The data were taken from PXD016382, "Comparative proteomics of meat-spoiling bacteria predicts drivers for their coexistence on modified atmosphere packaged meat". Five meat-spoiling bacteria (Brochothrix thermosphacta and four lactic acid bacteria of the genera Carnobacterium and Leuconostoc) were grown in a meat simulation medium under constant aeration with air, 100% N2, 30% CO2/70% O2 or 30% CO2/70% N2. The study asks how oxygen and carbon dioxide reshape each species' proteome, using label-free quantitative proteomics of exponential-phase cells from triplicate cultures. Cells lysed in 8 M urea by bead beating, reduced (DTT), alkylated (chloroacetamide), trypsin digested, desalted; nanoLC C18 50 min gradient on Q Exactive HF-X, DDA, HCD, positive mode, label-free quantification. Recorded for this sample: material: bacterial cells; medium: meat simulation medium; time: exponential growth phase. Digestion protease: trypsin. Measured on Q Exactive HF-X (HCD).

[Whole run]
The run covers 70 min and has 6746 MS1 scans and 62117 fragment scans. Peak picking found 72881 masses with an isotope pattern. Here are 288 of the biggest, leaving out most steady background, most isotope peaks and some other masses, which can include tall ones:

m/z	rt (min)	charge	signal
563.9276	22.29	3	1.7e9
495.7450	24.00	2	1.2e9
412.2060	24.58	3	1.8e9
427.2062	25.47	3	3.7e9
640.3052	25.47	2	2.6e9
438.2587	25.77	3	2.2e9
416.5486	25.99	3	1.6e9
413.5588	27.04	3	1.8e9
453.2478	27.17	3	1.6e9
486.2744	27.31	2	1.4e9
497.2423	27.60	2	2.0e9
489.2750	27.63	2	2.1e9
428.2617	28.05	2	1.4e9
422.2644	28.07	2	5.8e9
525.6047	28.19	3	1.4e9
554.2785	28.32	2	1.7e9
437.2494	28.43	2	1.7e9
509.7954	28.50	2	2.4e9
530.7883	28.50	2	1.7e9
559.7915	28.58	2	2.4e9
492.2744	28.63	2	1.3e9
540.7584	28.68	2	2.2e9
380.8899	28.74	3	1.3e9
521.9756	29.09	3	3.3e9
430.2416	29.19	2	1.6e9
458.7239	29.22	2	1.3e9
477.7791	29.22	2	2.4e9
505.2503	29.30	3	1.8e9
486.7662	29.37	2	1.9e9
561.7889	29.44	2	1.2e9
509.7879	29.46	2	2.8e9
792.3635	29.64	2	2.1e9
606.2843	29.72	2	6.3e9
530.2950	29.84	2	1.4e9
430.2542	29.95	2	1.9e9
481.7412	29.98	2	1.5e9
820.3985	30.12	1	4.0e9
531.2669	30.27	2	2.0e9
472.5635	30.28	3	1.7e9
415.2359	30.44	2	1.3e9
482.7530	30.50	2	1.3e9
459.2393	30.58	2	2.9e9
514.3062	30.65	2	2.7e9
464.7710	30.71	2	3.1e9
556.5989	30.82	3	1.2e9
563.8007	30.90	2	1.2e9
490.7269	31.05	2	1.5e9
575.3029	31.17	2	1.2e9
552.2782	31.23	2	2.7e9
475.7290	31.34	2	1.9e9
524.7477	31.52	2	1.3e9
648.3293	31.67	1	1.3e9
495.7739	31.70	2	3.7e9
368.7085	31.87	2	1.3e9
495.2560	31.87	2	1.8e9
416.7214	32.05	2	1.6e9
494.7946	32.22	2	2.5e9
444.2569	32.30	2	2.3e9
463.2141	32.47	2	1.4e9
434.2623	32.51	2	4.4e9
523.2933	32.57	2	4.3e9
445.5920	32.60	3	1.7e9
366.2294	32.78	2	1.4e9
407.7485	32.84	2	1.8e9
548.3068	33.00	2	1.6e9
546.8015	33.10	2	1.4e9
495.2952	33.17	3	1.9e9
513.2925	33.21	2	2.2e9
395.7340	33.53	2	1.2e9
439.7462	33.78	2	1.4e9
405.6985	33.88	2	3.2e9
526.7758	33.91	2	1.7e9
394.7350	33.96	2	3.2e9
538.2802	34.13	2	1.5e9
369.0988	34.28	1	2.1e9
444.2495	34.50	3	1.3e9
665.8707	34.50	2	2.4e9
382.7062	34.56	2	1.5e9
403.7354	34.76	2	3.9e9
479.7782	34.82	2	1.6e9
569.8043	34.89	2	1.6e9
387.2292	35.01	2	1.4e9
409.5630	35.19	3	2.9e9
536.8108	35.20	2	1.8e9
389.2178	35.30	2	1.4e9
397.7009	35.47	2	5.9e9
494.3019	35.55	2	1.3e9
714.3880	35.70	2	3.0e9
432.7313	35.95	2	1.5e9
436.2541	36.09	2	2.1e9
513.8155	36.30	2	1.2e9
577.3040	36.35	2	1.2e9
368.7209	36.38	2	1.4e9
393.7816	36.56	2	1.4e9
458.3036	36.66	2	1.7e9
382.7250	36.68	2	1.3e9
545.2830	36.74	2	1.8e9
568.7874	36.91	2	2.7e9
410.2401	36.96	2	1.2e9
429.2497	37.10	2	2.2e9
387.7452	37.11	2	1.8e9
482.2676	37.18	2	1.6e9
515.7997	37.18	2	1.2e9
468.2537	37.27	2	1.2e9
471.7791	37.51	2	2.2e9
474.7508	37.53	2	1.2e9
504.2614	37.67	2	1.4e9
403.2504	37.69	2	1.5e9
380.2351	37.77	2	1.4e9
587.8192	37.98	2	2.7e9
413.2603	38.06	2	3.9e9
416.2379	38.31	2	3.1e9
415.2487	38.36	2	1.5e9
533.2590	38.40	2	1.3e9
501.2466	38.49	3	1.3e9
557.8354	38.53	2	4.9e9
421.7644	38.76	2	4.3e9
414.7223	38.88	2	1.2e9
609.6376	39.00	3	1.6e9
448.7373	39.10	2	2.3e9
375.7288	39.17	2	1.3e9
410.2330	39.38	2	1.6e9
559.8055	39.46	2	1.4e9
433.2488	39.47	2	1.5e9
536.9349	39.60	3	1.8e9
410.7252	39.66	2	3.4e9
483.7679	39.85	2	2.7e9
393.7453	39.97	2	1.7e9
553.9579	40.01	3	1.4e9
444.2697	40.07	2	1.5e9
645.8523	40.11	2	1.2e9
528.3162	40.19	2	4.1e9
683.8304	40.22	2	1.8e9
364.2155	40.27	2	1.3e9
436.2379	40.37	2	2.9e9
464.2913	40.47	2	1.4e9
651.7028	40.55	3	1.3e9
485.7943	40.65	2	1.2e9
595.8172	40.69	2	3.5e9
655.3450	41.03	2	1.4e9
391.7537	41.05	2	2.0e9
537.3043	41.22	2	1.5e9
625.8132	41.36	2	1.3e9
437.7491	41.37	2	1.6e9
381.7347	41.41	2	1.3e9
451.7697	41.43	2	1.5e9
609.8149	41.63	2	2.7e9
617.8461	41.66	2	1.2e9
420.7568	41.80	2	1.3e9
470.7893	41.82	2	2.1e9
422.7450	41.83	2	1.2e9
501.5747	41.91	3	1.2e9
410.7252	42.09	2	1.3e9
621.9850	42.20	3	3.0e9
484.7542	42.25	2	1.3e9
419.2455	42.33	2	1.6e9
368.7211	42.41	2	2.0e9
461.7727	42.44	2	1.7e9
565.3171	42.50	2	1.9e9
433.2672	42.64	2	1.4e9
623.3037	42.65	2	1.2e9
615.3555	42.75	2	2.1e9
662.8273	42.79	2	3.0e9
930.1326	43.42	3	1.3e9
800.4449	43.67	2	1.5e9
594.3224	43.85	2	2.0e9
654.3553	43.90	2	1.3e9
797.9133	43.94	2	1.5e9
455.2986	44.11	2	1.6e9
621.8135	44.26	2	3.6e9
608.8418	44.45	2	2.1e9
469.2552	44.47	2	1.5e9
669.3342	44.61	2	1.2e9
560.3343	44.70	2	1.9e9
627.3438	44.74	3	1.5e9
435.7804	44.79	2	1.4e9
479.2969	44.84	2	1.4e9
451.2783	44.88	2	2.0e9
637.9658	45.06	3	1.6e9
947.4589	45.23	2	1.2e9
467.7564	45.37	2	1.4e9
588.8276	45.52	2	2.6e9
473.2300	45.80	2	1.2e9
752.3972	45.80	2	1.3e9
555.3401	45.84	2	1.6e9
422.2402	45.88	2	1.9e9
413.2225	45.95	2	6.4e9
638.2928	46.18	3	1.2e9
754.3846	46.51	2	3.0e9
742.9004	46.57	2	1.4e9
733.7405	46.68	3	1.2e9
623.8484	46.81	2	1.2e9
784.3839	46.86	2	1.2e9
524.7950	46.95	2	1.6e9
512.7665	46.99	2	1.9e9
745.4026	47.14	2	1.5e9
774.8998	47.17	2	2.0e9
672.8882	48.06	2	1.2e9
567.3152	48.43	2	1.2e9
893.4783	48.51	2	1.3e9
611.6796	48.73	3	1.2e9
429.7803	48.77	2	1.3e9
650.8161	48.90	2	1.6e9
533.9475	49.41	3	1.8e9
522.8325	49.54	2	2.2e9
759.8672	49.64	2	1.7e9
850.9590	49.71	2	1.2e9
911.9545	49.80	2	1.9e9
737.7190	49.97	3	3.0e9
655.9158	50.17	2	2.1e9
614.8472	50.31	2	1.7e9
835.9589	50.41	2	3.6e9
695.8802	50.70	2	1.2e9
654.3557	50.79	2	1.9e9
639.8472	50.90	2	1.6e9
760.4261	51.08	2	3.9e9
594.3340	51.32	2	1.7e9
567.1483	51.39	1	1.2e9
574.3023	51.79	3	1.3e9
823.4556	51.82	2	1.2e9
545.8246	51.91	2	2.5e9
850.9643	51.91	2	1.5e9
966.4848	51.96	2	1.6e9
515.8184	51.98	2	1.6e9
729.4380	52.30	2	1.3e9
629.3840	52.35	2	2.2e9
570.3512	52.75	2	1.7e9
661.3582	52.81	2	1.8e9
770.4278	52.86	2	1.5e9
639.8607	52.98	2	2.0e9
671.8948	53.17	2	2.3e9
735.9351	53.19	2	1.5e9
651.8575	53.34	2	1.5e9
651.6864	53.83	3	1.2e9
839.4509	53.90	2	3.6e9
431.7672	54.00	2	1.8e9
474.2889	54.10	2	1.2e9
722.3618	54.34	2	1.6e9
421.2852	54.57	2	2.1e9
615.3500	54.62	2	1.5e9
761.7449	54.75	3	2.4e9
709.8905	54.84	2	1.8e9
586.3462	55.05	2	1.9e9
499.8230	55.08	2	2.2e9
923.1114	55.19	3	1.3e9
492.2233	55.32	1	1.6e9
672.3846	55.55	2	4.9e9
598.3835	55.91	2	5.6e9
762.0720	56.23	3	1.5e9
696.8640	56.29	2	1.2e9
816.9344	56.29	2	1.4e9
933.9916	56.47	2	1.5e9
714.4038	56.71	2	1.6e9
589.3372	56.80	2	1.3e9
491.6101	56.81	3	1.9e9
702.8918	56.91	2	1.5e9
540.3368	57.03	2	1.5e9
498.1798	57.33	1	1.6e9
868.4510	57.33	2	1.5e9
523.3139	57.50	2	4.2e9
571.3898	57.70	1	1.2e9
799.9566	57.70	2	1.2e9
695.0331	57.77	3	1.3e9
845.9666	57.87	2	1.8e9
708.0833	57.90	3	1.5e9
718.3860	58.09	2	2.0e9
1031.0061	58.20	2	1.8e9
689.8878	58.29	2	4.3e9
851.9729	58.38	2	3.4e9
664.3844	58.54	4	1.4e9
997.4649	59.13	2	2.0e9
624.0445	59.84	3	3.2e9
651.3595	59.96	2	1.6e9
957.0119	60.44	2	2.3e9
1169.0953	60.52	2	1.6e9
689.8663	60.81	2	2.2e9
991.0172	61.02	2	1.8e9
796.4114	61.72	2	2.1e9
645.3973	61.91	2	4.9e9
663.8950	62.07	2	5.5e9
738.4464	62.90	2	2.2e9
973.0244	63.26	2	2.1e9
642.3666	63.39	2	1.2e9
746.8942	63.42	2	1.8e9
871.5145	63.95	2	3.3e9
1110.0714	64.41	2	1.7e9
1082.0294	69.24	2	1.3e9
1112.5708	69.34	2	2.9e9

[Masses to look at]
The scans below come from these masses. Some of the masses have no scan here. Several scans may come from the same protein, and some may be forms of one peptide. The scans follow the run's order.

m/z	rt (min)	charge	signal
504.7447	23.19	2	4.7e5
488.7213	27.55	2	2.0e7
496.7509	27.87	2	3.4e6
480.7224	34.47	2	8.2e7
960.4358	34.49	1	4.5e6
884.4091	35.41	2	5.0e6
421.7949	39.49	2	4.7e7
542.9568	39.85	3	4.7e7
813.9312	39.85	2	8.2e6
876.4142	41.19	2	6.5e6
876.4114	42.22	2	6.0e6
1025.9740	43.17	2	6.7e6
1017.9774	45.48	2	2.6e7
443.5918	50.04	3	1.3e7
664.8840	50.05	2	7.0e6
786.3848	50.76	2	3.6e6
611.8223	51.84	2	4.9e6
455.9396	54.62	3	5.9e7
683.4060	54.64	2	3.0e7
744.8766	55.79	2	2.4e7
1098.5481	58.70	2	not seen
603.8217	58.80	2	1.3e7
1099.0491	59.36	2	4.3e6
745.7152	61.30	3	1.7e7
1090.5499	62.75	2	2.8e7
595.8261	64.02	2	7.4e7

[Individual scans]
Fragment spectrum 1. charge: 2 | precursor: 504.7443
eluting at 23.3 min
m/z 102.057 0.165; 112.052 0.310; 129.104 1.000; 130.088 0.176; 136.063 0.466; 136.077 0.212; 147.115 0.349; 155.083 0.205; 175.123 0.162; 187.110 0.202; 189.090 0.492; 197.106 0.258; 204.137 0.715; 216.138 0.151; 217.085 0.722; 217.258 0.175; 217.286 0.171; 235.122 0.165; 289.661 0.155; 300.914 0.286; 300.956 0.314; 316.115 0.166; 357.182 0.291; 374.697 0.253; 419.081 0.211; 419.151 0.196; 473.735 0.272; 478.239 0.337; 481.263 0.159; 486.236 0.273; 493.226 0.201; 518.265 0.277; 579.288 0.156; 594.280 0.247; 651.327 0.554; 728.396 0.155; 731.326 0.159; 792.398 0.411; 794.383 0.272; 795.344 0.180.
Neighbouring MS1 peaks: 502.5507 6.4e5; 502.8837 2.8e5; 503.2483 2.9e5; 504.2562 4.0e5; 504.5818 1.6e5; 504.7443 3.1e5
Fragment assignments: 129.10 [y1-H2O], 217.09 [b2], 189.09 [a2], 792.40 [y7], 147.12 [y1], 478.24 [y4], 130.09 [y1-NH3], 102.06 [E immonium], 579.29 [y5], 216.14 [y2-H2O]
Leading candidate: SEVNTPM[+15.9949]SK, probability 98%
Protein: Valine--tRNA ligase (valS, A0A7Z8CWU0)

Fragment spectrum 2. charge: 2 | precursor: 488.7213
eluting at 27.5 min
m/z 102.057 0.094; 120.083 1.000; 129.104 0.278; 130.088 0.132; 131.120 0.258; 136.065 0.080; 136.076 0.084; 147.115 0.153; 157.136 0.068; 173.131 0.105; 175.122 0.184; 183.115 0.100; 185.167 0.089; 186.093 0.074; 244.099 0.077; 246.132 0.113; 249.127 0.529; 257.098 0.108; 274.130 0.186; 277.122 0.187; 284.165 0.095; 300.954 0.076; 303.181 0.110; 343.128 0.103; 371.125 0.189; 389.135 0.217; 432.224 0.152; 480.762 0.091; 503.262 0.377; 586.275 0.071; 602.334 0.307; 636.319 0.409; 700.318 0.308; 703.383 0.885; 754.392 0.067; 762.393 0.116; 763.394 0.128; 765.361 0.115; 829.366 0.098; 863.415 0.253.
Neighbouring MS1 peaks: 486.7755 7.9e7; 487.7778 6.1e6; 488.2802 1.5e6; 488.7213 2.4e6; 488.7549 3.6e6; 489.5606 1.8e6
Fragment assignments: 120.08 [F immonium], 249.13 [a2], 636.32 [y5-CH4SO], 700.32 [y5], 277.12 [b2], 175.12 [y1], 765.36 [y6-CH4SO], 829.37 [y6], 102.06 [E immonium], 136.08 [Y immonium], 586.28 [y4]
Leading candidate: FENTYM[+15.9949]R, probability 75%
Protein: Valine--tRNA ligase (valS, A0A7Z8CWU0), if the peptide is right

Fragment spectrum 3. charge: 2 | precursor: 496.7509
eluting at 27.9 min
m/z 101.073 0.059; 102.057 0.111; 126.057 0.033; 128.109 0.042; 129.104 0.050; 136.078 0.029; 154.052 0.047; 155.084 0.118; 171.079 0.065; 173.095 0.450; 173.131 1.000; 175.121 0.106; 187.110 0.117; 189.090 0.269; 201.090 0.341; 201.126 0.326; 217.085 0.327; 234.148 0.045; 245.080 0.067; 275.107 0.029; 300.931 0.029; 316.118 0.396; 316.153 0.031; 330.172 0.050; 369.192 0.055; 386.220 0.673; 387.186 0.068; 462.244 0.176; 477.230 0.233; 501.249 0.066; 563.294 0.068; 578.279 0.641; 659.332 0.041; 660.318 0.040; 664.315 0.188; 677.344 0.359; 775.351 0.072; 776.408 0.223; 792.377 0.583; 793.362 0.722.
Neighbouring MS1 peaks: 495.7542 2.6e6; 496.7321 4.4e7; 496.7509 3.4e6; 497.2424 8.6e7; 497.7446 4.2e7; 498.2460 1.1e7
Compared with scan 1, this peptide measures about 15.99 Da lighter. The peaks in common include scan 1's b2. Shifted by that mass: scan 1's y4 to 462.24, y5 to 563.29, y7 to 776.41.
Fragment assignments: 677.34 [y6], 217.09 [b2], 189.09 [a2], 776.41 [y7], 462.24 [y4], 102.06 [E immonium], 563.29 [y5], 129.10 [y1-H2O], 234.15 [y2], 659.33 [y6-H2O], 660.32 [y6-NH3], 316.15 [b3]
Leading candidate: SEVNTPMSK, probability 90%
Protein: Valine--tRNA ligase (valS, A0A7Z8CWU0)
Probable second peptide in the scan: TVEYDPNR (2+, m/z 497.24): 175.12 [y1], 201.13 [b2], 330.17 [b3], 386.22 [y3], 501.25 [y4], 664.32 [y5], 793.36 [y6]

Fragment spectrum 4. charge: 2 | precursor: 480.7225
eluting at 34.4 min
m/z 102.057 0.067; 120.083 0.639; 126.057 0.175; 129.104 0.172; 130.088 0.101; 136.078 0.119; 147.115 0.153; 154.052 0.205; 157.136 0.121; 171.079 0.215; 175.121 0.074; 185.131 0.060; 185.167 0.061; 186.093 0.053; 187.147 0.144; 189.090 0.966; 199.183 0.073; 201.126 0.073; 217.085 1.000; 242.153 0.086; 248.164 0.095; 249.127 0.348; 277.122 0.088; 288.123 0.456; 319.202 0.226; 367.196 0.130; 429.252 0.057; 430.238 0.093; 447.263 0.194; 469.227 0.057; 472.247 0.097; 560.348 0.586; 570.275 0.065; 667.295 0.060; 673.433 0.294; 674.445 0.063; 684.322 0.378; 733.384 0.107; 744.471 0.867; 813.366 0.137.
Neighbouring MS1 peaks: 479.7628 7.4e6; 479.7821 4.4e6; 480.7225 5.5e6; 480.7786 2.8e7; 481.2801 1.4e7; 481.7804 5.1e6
Fragment assignments: 120.08 [F immonium], 684.32 [y5], 249.13 [a2], 813.37 [y6], 136.08 [Y immonium], 277.12 [b2], 175.12 [y1], 102.06 [E immonium], 570.28 [y4], 667.30 [y5-NH3], 469.23 [y3]
Leading candidate: FENTYMR, probability 85%
Protein: Valine--tRNA ligase (valS, A0A7Z8CWU0)
Probable second peptide in the scan: SEAILQATK (2+, m/z 480.78): 147.12 [y1], 217.09 [b2], 248.16 [y2], 288.12 [b3], 319.20 [y3], 447.26 [y4], 560.35 [y5], 673.43 [y6], 744.47 [y7]

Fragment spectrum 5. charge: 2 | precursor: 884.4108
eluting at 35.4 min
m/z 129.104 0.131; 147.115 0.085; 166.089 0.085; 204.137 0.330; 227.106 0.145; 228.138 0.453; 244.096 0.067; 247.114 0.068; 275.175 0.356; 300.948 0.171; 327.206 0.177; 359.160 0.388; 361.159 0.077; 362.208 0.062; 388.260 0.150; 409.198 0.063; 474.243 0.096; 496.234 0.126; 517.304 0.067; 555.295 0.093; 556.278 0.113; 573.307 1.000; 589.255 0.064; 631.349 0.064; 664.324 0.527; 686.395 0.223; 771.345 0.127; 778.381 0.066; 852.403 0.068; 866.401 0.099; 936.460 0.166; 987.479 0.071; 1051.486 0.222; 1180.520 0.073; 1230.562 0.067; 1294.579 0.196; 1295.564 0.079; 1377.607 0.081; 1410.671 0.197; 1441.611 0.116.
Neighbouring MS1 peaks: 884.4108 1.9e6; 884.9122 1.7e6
Fragment assignments: 228.14 [b2], 275.18 [y3], 204.14 [y2], 1051.49 [y10], 1294.58 [y12], 327.21 [b3], 936.46 [y9], 388.26 [y4], 129.10 [y1-H2O], 1441.61 [y13], 474.24 [b4], 147.12 [y1], 1377.61 [y13-CH4SO], 361.16 [int(NVM[+15.9949])], 1180.52 [y11], 517.30 [y5], 778.38 [y7], 631.35 [y6]
Leading candidate: INVM[+15.9949]NEDGTM[+15.9949]NELAGK, probability 99%
Protein: Valine--tRNA ligase (valS, A0A7Z8CWU0)

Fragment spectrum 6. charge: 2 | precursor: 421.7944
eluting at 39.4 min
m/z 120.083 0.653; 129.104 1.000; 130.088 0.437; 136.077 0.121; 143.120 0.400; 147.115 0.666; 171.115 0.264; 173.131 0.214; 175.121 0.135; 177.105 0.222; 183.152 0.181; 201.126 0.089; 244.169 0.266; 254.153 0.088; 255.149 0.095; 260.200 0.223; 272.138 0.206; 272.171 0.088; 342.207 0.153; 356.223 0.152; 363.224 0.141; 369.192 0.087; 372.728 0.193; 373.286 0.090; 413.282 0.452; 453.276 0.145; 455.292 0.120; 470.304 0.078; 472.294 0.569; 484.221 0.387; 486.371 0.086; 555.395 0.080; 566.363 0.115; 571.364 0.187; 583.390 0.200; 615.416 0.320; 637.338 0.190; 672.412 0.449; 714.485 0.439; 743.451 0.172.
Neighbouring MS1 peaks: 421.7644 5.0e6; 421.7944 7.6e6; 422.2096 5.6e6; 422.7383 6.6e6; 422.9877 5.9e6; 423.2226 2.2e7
Fragment assignments: 129.10 [y1-H2O], 147.12 [y1], 413.28 [prec-NH3++], 714.49 [y6], 130.09 [y1-NH3], 615.42 [y5], 260.20 [y2], 583.39 [b5], 342.21 [int(VEL)], 356.22 [int(ELL)], 453.28 [b4-NH3], 455.29 [int(VELL)], 566.36 [b5-NH3], 373.29 [y3], 486.37 [y4], 555.40 [a5], 470.30 [b4]
Leading candidate: KVELLIK, probability 99%
Protein: Valine--tRNA ligase (valS, A0A7Z8CWU0)
Probable second peptide in the scan: VATVSLPR (2+, m/z 421.76): 171.12 [b2], 175.12 [y1], 472.29 [y4], 571.36 [y5], 672.41 [y6], 743.45 [y7]

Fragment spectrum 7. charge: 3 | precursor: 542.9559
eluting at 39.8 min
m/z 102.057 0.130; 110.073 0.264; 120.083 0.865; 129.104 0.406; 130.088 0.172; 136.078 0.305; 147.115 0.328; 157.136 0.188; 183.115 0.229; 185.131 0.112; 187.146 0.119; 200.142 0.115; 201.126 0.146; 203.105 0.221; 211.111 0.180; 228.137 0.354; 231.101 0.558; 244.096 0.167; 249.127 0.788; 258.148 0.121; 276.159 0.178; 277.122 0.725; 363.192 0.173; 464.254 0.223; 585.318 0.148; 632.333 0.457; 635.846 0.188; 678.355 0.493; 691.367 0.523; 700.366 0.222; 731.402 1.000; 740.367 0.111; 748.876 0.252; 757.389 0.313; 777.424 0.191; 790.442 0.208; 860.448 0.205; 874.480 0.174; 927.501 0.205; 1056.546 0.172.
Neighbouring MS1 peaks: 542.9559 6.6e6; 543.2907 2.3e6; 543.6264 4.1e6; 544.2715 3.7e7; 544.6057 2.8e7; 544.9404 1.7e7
Fragment assignments: 691.37 [y6], 129.10 [y1-H2O], 228.14 [b2], 147.12 [y1], 757.39 [y13++], 110.07 [H immonium], 748.88 [y13-NH3++], 464.25 [y8++], 700.37 [y12++], 790.44 [y7], 927.50 [y8], 635.85 [y11++], 211.11 [b2-NH3], 276.16 [y2], 363.19 [y3], 130.09 [y1-NH3], 1056.55 [y9], 585.32 [y10++], 102.06 [E immonium], 258.15 [y2-H2O], 200.14 [a2]
Leading candidate: LNETIEHVTNLSEK, probability 99%
Protein: Valine--tRNA ligase (valS, A0A7Z8CWU0)

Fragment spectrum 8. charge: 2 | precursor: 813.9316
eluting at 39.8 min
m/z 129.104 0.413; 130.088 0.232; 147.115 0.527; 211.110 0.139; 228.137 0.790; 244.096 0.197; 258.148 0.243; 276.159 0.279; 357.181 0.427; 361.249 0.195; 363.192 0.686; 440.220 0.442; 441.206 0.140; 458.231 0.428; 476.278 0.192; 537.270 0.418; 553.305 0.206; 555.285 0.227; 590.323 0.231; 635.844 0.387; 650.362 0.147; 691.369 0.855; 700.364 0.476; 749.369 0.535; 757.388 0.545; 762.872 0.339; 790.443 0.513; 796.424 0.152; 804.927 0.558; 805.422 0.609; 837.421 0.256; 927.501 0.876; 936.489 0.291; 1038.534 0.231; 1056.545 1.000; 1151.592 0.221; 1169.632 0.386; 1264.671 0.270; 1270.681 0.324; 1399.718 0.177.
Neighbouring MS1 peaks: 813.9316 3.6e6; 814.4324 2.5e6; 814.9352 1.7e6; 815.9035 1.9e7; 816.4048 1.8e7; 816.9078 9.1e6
The same neutral mass as scan 7, at another charge and at about the same time. The peaks in common include scan 7's y2, y3, y6, y7, y8, y9, y11++ and y13++.
Fragment assignments: 1056.55 [y9], 927.50 [y8], 691.37 [y6], 228.14 [b2], 363.19 [y3], 805.42 [prec-NH3++], 804.93 [prec-H2O++], 757.39 [y13++], 147.12 [y1], 790.44 [y7], 700.36 [b6], 440.22 [b4-H2O], 458.23 [b4], 357.18 [b3], 129.10 [y1-H2O], 635.84 [y11++], 1169.63 [y10], 1270.68 [y11], 936.49 [b8], 276.16 [y2], 1264.67 [b11], 837.42 [b7], 258.15 [y2-H2O], 130.09 [y1-NH3], 590.32 [y5], 1038.53 [y9-H2O], 1151.59 [b10], 553.31 [b5-H2O], 244.10 [int(NE)], 476.28 [y4], 1399.72 [y12], 441.21 [b4-NH3], 211.11 [b2-NH3]
Leading candidate: LNETIEHVTNLSEK, probability 99%
Protein: Valine--tRNA ligase (valS, A0A7Z8CWU0)

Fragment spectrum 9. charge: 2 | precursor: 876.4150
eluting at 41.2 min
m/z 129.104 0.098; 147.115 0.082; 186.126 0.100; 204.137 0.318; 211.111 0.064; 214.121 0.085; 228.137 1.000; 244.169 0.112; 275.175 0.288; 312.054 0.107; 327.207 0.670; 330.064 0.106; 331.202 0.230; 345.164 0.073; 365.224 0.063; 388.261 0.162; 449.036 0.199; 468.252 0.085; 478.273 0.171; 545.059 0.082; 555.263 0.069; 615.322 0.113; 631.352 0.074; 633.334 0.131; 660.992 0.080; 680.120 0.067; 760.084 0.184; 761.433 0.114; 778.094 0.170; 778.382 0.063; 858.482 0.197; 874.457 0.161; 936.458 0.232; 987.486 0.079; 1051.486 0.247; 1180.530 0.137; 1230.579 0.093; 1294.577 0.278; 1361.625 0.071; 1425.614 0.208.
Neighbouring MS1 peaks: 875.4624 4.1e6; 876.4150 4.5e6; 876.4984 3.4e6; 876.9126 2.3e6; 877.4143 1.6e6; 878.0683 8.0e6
Compared with scan 5, the neutral mass is about 15.99 Da lighter. The peaks in common include that scan's y3, y4, y6, y7, y9, y10, y11 and y12. Shifted by that mass: that scan's y13 to 1425.61.
Fragment assignments: 228.14 [b2], 327.21 [b3], 204.14 [y2], 275.18 [y3], 1294.58 [y12], 1051.49 [y10], 936.46 [y9], 1425.61 [y13], 388.26 [y4], 1180.53 [y11], 186.13 [y2-H2O], 129.10 [y1-H2O], 1230.58 [y12-CH4SO], 214.12 [int(NV)], 147.12 [y1], 987.49 [y10-CH4SO], 631.35 [y6], 345.16 [int(NVM)], 1361.63 [y13-CH4SO], 555.26 [b5-NH3], 211.11 [b2-NH3], 778.38 [y7]
Leading candidate: INVMNEDGTM[+15.9949]NELAGK, probability 99%
Protein: Valine--tRNA ligase (valS, A0A7Z8CWU0)

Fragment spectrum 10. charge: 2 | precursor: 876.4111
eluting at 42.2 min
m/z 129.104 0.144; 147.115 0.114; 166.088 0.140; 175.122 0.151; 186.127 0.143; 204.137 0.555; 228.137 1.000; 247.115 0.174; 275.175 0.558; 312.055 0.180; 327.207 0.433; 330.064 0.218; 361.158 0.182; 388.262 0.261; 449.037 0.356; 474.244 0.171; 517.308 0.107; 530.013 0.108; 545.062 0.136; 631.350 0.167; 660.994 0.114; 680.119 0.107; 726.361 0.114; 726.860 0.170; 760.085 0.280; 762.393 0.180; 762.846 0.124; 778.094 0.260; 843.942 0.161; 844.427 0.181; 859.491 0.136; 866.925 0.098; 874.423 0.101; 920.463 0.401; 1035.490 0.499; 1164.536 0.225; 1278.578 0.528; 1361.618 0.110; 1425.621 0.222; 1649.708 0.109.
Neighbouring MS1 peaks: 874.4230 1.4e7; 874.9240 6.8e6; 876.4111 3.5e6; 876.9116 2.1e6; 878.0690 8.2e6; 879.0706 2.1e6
The same precursor as scan 9. A modification may sit on another residue here, which would move the fragments between the two sites. Shared peaks include that scan's b2, b3, y1, y2, y3, y4, y6 and y13.
Fragment assignments: 228.14 [b2], 275.18 [y3], 204.14 [y2], 1278.58 [y12], 1035.49 [y10], 327.21 [b3], 920.46 [y9], 388.26 [y4], 1164.54 [y11], 1425.62 [y13], 361.16 [int(NVM[+15.9949])], 762.39 [y7], 247.12 [int(VM[+15.9949])], 474.24 [b4], 631.35 [y6], 129.10 [y1-H2O], 186.13 [y2-H2O], 762.85 [y14++], 147.12 [y1], 1361.62 [y13-CH4SO], 517.31 [y5]
Leading candidate: INVM[+15.9949]NEDGTMNELAGK, probability 99%
Protein: Valine--tRNA ligase (valS, A0A7Z8CWU0)

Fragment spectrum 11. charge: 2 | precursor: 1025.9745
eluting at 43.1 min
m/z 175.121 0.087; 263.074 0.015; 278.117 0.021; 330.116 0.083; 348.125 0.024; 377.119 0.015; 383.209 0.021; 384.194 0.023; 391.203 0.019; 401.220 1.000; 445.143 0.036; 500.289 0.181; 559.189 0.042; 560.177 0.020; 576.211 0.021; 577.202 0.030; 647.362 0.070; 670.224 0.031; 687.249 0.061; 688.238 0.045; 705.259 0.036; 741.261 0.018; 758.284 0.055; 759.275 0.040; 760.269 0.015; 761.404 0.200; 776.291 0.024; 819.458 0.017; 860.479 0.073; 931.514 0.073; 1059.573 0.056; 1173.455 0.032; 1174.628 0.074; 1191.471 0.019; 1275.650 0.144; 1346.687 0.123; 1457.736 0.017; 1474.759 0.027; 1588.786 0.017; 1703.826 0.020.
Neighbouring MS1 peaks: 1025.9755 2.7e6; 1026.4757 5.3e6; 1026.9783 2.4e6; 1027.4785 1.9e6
Fragment assignments: 401.22 [y3], 761.40 [y6], 500.29 [y4], 1275.65 [y11], 1346.69 [y12], 175.12 [y1], 330.12 [b3-H2O], 931.51 [y8], 860.48 [y7], 647.36 [y5], 687.25 [b6-H2O], 1059.57 [y9], 758.28 [b7-H2O], 688.24 [b6-NH3], 559.19 [b5-H2O], 759.28 [b7-NH3], 705.26 [b6], 445.14 [b4-H2O], 1173.46 [b11-H2O], 577.20 [b5], 1474.76 [y13], 776.29 [b7], 348.13 [b3], 384.19 [y3-NH3], 383.21 [y3-H2O], 560.18 [b5-NH3], 1703.83 [y15], 1191.47 [b11], 1457.74 [y13-NH3], 1588.79 [y14], 377.12 [int(M[+15.9949]DN)], 263.07 [int(M[+15.9949]D)]
Leading candidate: EAM[+15.9949]DNQATDQAVNFVPER, probability 99%
Protein: Valine--tRNA ligase (valS, A0A7Z8CWU0)

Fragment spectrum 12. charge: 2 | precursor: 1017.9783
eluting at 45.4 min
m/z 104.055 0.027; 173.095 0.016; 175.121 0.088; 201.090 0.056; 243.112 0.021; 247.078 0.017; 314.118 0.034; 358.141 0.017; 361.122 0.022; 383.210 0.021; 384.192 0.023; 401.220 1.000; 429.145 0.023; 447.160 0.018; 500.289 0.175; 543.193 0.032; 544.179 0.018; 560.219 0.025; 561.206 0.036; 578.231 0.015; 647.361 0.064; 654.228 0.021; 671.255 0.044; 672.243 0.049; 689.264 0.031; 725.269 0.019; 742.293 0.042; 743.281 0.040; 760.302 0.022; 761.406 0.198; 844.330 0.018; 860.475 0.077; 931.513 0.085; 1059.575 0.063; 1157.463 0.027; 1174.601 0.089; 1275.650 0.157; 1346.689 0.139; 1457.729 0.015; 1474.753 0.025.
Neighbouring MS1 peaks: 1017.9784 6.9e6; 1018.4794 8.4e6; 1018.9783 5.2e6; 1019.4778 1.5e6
Relative to scan 11, the neutral mass is about 15.99 Da lighter. Recurring here: scan 11's y5, y6, y7, y8, y9, y11, y12 and y13. Shifted by that mass: scan 11's b5 to 561.21, b6 to 689.26, b7 to 760.30.
Fragment assignments: 401.22 [y3], 761.41 [y6], 500.29 [y4], 1275.65 [y11], 1346.69 [y12], 1174.60 [y10], 175.12 [y1], 931.51 [y8], 860.48 [y7], 647.36 [y5], 1059.58 [y9], 201.09 [b2], 672.24 [b6-NH3], 671.26 [b6-H2O], 742.29 [b7-H2O], 743.28 [b7-NH3], 561.21 [b5], 314.12 [b3-H2O], 543.19 [b5-H2O], 689.26 [b6], 104.06 [M immonium], 1157.46 [b11-H2O], 1474.75 [y13], 384.19 [y3-NH3], 429.15 [b4-H2O], 361.12 [int(MDN)], 760.30 [b7], 383.21 [y3-H2O], 243.11 [int(NQ)], 544.18 [b5-NH3], 844.33 [b8-NH3], 447.16 [b4], 247.08 [int(MD)], 358.14 [int(DNQ)], 173.10 [a2], 1457.73 [y13-NH3]
Leading candidate: EAMDNQATDQAVNFVPER, probability 99%
Protein: Valine--tRNA ligase (valS, A0A7Z8CWU0)

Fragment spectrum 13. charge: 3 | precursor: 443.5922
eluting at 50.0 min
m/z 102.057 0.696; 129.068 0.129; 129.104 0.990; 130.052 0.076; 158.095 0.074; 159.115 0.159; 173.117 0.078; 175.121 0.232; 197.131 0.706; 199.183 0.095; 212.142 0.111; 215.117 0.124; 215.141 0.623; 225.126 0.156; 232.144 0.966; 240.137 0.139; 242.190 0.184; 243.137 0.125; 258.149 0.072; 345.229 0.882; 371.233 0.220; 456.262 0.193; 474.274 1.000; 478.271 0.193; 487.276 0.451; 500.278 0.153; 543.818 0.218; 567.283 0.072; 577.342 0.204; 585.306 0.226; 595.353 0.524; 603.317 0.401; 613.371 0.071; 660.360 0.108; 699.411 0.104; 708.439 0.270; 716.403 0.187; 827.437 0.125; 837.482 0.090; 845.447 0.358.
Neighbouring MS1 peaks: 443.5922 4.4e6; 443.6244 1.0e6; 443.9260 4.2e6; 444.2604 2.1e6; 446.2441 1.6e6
Fragment assignments: 474.27 [y4], 232.14 [y2], 345.23 [y3], 102.06 [a1], 215.14 [a2], 595.35 [b5-H2O], 487.28 [y8++], 603.32 [y5], 845.45 [y7], 708.44 [b6-H2O], 175.12 [y1], 585.31 [y5-H2O], 371.23 [int(IKE)], 543.82 [y9++], 478.27 [y8-H2O++], 456.26 [y4-H2O], 716.40 [y6], 242.19 [int(IK)], 225.13 [b2-H2O], 500.28 [int(KELE)], 240.14 [int(KE-H2O)], 243.14 [b2], 827.44 [y7-H2O], 215.12 [y2-NH3], 837.48 [b7-H2O], 173.12 [y3++], 158.10 [y1-NH3], 258.15 [int(KE)]
Leading candidate: EIIKELEEIGR, probability 99%
Protein: Valine--tRNA ligase (valS, A0A7Z8CWU0)

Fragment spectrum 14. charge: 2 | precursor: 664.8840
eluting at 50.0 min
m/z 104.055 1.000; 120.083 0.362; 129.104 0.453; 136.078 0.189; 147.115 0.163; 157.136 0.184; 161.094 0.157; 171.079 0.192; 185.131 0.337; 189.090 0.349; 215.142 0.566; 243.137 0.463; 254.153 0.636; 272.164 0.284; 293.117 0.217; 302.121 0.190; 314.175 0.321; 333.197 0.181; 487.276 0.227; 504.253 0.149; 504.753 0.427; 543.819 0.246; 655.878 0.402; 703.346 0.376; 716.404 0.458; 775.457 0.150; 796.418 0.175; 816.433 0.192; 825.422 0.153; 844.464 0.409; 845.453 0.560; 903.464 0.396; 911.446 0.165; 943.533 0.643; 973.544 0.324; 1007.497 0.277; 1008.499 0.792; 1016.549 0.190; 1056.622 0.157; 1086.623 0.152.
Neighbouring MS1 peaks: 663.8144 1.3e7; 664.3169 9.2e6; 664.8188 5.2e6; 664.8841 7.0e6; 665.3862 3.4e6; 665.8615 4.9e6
The same neutral mass as scan 13, at another charge and at about the same time. Shared peaks include that scan's b2, y6, y7, y8++ and y9++.
Fragment assignments: 215.14 [a2], 845.45 [y7], 243.14 [b2], 716.40 [y6], 655.88 [prec-H2O++], 973.54 [y8], 543.82 [y9++], 487.28 [y8++], 1086.62 [y9]
Leading candidate: EIIKELEEIGR, probability 90%
Protein: Valine--tRNA ligase (valS, A0A7Z8CWU0)
Probable second peptide in the scan: LAELSLGLRQDD (2+, m/z 665.36): 185.13 [b2], 314.18 [b3], 703.35 [y6], 816.43 [y7], 903.46 [y8], 1016.55 [y9]

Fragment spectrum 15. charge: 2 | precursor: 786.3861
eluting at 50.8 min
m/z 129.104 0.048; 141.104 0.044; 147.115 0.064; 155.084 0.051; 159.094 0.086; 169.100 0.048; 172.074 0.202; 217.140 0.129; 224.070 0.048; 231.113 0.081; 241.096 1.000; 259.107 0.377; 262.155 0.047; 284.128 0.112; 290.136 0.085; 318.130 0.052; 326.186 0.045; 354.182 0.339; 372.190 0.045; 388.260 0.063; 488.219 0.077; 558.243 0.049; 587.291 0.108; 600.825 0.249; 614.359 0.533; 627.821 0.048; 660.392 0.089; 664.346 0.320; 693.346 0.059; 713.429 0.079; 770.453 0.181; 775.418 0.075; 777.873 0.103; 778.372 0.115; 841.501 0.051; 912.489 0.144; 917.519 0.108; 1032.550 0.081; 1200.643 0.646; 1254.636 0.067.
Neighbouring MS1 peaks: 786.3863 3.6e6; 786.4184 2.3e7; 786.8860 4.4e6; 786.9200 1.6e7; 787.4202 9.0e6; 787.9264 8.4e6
Fragment assignments: 912.49 [y7], 778.37 [prec-NH3++ isotope], 777.87 [prec-NH3++], 660.39 [y5], 159.09 [W immonium], 290.14 [a2], 775.42 [y6], 1254.64 [y10], 693.35 [y11++], 318.13 [b2], 627.82 [y10++], 262.16 [y2]
Leading candidate: WMENVHDWVISR, probability 90%
Protein: Valine--tRNA ligase (valS, A0A7Z8CWU0)

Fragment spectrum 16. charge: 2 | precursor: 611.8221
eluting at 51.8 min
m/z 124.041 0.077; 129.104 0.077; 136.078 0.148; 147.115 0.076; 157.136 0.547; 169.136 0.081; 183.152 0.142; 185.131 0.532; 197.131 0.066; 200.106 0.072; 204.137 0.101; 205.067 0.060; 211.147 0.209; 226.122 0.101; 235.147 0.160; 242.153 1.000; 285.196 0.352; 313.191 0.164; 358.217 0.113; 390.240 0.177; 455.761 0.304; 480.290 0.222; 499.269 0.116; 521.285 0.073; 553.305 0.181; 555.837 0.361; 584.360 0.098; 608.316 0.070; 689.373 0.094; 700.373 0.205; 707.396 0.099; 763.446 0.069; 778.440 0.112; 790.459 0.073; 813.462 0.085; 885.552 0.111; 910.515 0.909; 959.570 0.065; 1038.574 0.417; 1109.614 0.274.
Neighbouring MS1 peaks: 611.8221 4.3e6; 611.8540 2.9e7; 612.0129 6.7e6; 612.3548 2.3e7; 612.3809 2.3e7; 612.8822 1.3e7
Fragment assignments: 790.46 [y6], 205.07 [b2]
Leading candidate: GM[+15.9949]EVLM[+15.9949]ELIR, probability 60%
Protein: Valine--tRNA ligase (valS, A0A7Z8CWU0), if the peptide is right

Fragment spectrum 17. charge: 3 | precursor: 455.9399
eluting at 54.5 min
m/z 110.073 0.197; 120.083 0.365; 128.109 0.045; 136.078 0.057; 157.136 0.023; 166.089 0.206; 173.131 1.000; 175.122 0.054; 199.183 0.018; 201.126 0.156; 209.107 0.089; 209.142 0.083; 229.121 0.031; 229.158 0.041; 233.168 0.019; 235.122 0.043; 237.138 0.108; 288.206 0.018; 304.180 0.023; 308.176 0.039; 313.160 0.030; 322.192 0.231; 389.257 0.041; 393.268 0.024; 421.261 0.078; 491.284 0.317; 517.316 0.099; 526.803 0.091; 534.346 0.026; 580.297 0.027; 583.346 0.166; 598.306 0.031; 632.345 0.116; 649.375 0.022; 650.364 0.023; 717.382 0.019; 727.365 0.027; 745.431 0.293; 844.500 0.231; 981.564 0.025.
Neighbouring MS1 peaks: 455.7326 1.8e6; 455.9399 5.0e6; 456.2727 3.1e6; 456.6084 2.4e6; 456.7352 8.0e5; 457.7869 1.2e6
Fragment assignments: 173.13 [a2], 491.28 [y8++], 745.43 [y6], 322.19 [int(LAH)], 844.50 [y7], 110.07 [H immonium], 583.35 [y10++], 201.13 [b2], 632.35 [y5], 237.14 [int(HV)], 517.32 [y4], 526.80 [y9++], 209.11 [int(AH)], 209.14 [int(HV-CO)], 421.26 [int(LAHV)], 175.12 [y1], 389.26 [y3], 308.18 [int(AHV)], 229.12 [int(LD)], 981.56 [y8], 288.21 [y2]
Leading candidate: SILAHVLDQTLR, probability 99%
Protein: Valine--tRNA ligase (valS, A0A7Z8CWU0)

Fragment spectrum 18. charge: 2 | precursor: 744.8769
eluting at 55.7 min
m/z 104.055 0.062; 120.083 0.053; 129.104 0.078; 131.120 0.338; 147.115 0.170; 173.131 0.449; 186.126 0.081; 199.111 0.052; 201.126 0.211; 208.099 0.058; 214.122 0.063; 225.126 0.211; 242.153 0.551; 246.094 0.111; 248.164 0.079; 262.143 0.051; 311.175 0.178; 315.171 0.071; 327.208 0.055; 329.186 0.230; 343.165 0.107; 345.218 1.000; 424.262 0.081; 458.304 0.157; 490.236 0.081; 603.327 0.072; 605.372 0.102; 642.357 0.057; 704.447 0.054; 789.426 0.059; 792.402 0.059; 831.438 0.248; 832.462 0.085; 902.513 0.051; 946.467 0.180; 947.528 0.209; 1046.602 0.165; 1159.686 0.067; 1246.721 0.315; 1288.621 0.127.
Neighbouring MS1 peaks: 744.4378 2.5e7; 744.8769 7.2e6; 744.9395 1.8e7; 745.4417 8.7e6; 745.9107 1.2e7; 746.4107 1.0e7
Fragment assignments: 173.13 [a2], 831.44 [y7], 201.13 [b2], 946.47 [y8], 147.12 [y1], 1288.62 [y12], 343.17 [int(LGN[+0.9840]G)], 129.10 [y1-H2O], 104.06 [M immonium], 262.14 [y2]
Leading candidate: SLGN[+0.9840]GIDPMEVIDK, probability 85%
Protein: Valine--tRNA ligase (valS, A0A7Z8CWU0)

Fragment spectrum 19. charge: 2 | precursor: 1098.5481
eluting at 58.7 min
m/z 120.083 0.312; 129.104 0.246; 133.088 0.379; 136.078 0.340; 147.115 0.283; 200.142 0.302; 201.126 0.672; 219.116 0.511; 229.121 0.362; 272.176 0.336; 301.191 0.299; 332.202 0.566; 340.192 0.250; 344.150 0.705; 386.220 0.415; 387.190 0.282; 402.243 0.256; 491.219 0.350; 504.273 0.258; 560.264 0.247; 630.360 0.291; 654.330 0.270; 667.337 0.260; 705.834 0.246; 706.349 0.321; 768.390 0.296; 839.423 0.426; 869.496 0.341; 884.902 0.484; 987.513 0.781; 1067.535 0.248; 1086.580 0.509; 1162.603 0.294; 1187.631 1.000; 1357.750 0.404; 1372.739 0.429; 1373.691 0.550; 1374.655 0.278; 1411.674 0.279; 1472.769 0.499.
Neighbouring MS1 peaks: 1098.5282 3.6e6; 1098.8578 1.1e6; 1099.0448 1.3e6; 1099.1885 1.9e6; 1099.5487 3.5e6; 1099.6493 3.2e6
Fragment assignments: 1187.63 [y11], 987.51 [y9], 332.20 [b3], 219.12 [b2], 1086.58 [y10], 1472.77 [y14], 1357.75 [y13], 120.08 [F immonium], 301.19 [y3], 630.36 [y6], 147.12 [y1], 387.19 [int(DGLT)], 402.24 [y4], 560.26 [b5-NH3], 129.10 [y1-H2O]
Leading candidate: FAIMNM[+15.9949]DGLTVDEIDLTGPK, probability 85%; or FAIM[+15.9949]NMDGLTVDEIDLTGPK, probability 5%
These differ only in where the modification sits.
Protein: Valine--tRNA ligase (valS, A0A7Z8CWU0)
Probable second peptide in the scan: DIDFLFEHQHQWGDLTNEEVATYVEEK (3+, m/z 1098.19): 229.12 [b2], 344.15 [b3], 491.22 [b4], 504.27 [y4], 667.34 [y5], 768.39 [y6], 839.42 [y7], 1067.54 [y9], 1411.67 [y12]

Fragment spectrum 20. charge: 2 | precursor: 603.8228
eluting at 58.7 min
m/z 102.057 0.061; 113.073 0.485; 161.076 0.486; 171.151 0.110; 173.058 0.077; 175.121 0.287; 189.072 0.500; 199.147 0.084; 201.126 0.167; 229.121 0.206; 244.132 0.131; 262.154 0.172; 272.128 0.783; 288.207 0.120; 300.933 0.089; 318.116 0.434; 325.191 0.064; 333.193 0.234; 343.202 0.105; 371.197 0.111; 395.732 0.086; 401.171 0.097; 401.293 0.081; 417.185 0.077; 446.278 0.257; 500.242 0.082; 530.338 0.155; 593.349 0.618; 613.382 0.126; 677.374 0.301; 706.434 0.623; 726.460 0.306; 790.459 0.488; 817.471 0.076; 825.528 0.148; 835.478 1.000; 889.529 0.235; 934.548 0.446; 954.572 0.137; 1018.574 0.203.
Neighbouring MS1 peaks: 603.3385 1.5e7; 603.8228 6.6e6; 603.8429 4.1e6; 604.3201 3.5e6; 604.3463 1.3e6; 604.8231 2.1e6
Fragment assignments: 189.07 [b2], 790.46 [y6], 161.08 [a2], 318.12 [b3], 726.46 [y6-CH4SO], 677.37 [y5], 175.12 [y1], 889.53 [y7], 1018.57 [y8], 530.34 [y4], 825.53 [y7-CH4SO], 954.57 [y8-CH4SO], 288.21 [y2], 395.73 [y6++], 401.29 [y3], 417.19 [b4], 102.06 [E immonium]
Leading candidate: GMEVLM[+15.9949]ELIR, probability 99%
Protein: Valine--tRNA ligase (valS, A0A7Z8CWU0)
Probable second peptide in the scan: GDVVEIFLASR (2+, m/z 603.34): 173.06 [b2], 262.15 [y2], 272.13 [b3], 333.19 [y3], 371.20 [b4], 446.28 [y4], 500.24 [b5], 593.35 [y5], 706.43 [y6], 835.48 [y7], 934.55 [y8]

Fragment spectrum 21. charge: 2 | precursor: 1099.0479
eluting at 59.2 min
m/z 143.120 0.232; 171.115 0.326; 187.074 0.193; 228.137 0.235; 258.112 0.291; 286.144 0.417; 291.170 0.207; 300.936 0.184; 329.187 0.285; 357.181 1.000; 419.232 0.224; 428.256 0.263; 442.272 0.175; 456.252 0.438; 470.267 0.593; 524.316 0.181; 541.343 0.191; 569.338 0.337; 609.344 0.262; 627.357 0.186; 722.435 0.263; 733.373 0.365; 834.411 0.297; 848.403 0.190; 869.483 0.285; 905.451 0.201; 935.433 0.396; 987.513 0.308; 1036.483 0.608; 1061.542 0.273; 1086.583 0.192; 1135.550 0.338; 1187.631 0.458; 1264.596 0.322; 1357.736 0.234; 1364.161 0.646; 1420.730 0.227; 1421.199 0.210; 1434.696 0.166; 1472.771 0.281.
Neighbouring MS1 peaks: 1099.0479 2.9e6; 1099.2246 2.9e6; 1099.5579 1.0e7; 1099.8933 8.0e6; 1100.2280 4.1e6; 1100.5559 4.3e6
Fragment assignments: 1187.63 [y11], 987.51 [y9], 1472.77 [y14], 1357.74 [y13], 1086.58 [y10]
Leading candidate: FAIM[+15.9949]NMDGLTVDEIDLTGPK isolated at M+1, probability 50%; or FAIMNM[+15.9949]DGLTVDEIDLTGPK isolated at M+1, probability 40%
These differ only in where the modification sits.
Protein: Valine--tRNA ligase (valS, A0A7Z8CWU0)

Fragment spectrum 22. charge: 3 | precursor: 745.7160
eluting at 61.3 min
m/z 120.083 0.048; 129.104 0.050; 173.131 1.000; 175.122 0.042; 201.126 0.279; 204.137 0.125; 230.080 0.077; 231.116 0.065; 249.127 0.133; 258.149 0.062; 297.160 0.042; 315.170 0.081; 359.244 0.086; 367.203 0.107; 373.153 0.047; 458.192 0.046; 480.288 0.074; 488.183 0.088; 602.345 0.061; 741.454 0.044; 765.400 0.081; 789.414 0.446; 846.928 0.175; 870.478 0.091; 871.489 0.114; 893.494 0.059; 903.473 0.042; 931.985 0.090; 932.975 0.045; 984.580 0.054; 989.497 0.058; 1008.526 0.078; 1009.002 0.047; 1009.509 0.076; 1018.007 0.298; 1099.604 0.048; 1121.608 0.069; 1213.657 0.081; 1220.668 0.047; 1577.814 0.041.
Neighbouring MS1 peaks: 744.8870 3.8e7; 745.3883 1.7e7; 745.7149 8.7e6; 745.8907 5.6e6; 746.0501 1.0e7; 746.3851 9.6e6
Against scan 18, the neutral mass is about 746.39 Da heavier. Shared peaks include that scan's b2. Shifted by that mass: that scan's y1 to 893.49 (y8 here), y2 to 1008.53 (y9 here), y7 to 1577.81 (y14 here).
Fragment assignments: 173.13 [a2], 789.41 [y14++], 1018.01 [y19++], 201.13 [b2], 846.93 [y15++], 931.99 [y17++], 359.24 [y3], 765.40 [y7], 1008.53 [y9], 230.08 [int(GN[+0.9840]G)], 1009.51 [y19-H2O++ isotope], 1121.61 [y10], 258.15 [b3], 893.49 [y8], 989.50 [y18++], 1009.00 [y19-H2O++], 1220.67 [y11], 903.47 [y16++], 175.12 [y1], 1577.81 [y14]
Leading candidate: SLGN[+0.9840]GIDPMEVIDKYGADALR, probability 99%
Protein: Valine--tRNA ligase (valS, A0A7Z8CWU0)

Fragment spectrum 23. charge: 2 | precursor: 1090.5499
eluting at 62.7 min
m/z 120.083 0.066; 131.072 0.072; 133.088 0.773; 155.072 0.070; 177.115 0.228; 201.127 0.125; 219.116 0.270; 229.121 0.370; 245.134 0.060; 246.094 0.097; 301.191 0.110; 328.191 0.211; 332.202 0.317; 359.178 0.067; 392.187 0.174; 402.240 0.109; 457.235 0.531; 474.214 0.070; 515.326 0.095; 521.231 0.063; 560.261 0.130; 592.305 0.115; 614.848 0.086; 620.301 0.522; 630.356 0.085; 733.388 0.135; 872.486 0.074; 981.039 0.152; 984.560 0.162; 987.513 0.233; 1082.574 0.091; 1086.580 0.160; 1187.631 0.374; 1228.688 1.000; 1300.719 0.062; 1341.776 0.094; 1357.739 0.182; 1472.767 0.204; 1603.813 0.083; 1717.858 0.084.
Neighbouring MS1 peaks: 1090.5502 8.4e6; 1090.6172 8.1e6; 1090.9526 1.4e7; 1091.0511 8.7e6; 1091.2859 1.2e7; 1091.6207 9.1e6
Compared with scan 19, this peptide measures about 16.00 Da lighter. Recurring here: scan 19's y3, y4, y6, y9, y10, y11, y13 and y14.
Fragment assignments: 457.24 [int(VDEI)], 1187.63 [y11], 332.20 [b3], 219.12 [b2], 987.51 [y9], 1472.77 [y14], 1357.74 [y13], 1086.58 [y10], 560.26 [b5-NH3], 301.19 [y3], 402.24 [y4], 515.33 [y5], 630.36 [y6], 1717.86 [y16], 1603.81 [y15], 872.49 [y8], 359.18 [int(IMN)], 120.08 [F immonium], 1300.72 [y12]
Leading candidate: FAIMNMDGLTVDEIDLTGPK, probability 99%
Protein: Valine--tRNA ligase (valS, A0A7Z8CWU0)

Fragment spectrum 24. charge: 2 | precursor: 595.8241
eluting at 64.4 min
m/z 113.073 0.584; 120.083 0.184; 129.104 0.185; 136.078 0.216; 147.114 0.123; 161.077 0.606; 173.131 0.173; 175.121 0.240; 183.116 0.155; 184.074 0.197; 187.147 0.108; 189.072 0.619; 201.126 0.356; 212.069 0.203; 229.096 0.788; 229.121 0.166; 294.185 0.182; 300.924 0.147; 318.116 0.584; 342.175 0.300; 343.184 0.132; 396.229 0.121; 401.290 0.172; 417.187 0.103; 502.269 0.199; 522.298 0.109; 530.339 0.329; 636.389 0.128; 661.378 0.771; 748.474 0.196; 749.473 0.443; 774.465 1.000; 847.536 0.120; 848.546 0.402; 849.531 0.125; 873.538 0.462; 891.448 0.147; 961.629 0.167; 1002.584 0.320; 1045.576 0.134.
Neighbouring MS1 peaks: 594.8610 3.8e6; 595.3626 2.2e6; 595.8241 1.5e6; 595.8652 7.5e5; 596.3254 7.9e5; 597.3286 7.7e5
Relative to scan 20, this peptide measures about 16.00 Da lighter. Shared peaks include scan 20's b2, b3, b4, y1, y3 and y4. Moved by the same mass: that scan's y5 to 661.38, y6 to 774.47, y7 to 873.54, y8 to 1002.58.
Fragment assignments: 774.47 [y6], 661.38 [y5], 189.07 [b2], 161.08 [a2], 318.12 [b3], 873.54 [y7], 201.13 [int(EV-CO)], 530.34 [y4], 1002.58 [y8], 175.12 [y1], 401.29 [y3], 229.12 [int(EV)], 417.19 [b4]
Leading candidate: GMEVLMELIR, probability 99%
Protein: Valine--tRNA ligase (valS, A0A7Z8CWU0)

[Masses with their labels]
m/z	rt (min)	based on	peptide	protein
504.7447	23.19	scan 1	SEVNTPM[+15.9949]SK	valS
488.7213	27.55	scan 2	FENTYM[+15.9949]R (uncertain)	valS, if the peptide is right
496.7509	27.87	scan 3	SEVNTPMSK	valS
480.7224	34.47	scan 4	FENTYMR	valS
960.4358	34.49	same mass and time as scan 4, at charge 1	FENTYMR	valS
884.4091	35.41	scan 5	INVM[+15.9949]NEDGTM[+15.9949]NELAGK	valS
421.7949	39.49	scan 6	KVELLIK	valS
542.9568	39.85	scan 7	LNETIEHVTNLSEK	valS
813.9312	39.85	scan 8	LNETIEHVTNLSEK	valS
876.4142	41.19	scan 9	INVMNEDGTM[+15.9949]NELAGK	valS
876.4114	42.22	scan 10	INVM[+15.9949]NEDGTMNELAGK	valS
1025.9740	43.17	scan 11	EAM[+15.9949]DNQATDQAVNFVPER	valS
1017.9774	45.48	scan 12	EAMDNQATDQAVNFVPER	valS
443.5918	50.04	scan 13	EIIKELEEIGR	valS
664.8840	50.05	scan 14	EIIKELEEIGR	valS
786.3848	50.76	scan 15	WMENVHDWVISR	valS
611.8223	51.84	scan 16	GM[+15.9949]EVLM[+15.9949]ELIR (uncertain)	valS, if the peptide is right
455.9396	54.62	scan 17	SILAHVLDQTLR	valS
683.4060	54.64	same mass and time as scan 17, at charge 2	SILAHVLDQTLR	valS
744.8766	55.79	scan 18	SLGN[+0.9840]GIDPMEVIDK	valS
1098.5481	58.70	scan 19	FAIMNM[+15.9949]DGLTVDEIDLTGPK (site uncertain)	valS
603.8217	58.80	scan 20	GMEVLM[+15.9949]ELIR	valS
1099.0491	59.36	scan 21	FAIM[+15.9949]NMDGLTVDEIDLTGPK isolated at M+1 (site uncertain)	valS
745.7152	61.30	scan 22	SLGN[+0.9840]GIDPMEVIDKYGADALR	valS
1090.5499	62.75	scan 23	FAIMNMDGLTVDEIDLTGPK	valS
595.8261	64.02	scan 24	GMEVLMELIR	valS

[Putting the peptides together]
- Scans 1, 3, 4, 5, 6, 7, 8, 9, 10, 11, 12, 13, 14, 15, 17, 18, 19, 20, 21, 22, 23 and 24: 13 peptides of Valine--tRNA ligase (valS, A0A7Z8CWU0). These scans cover residues 297-312, 324-334, 373-409, 528-548, 584-603, 614-627, 670-681, 725-734 and 741-756 of its 881 residues. Scans 2 and 16 may belong here too.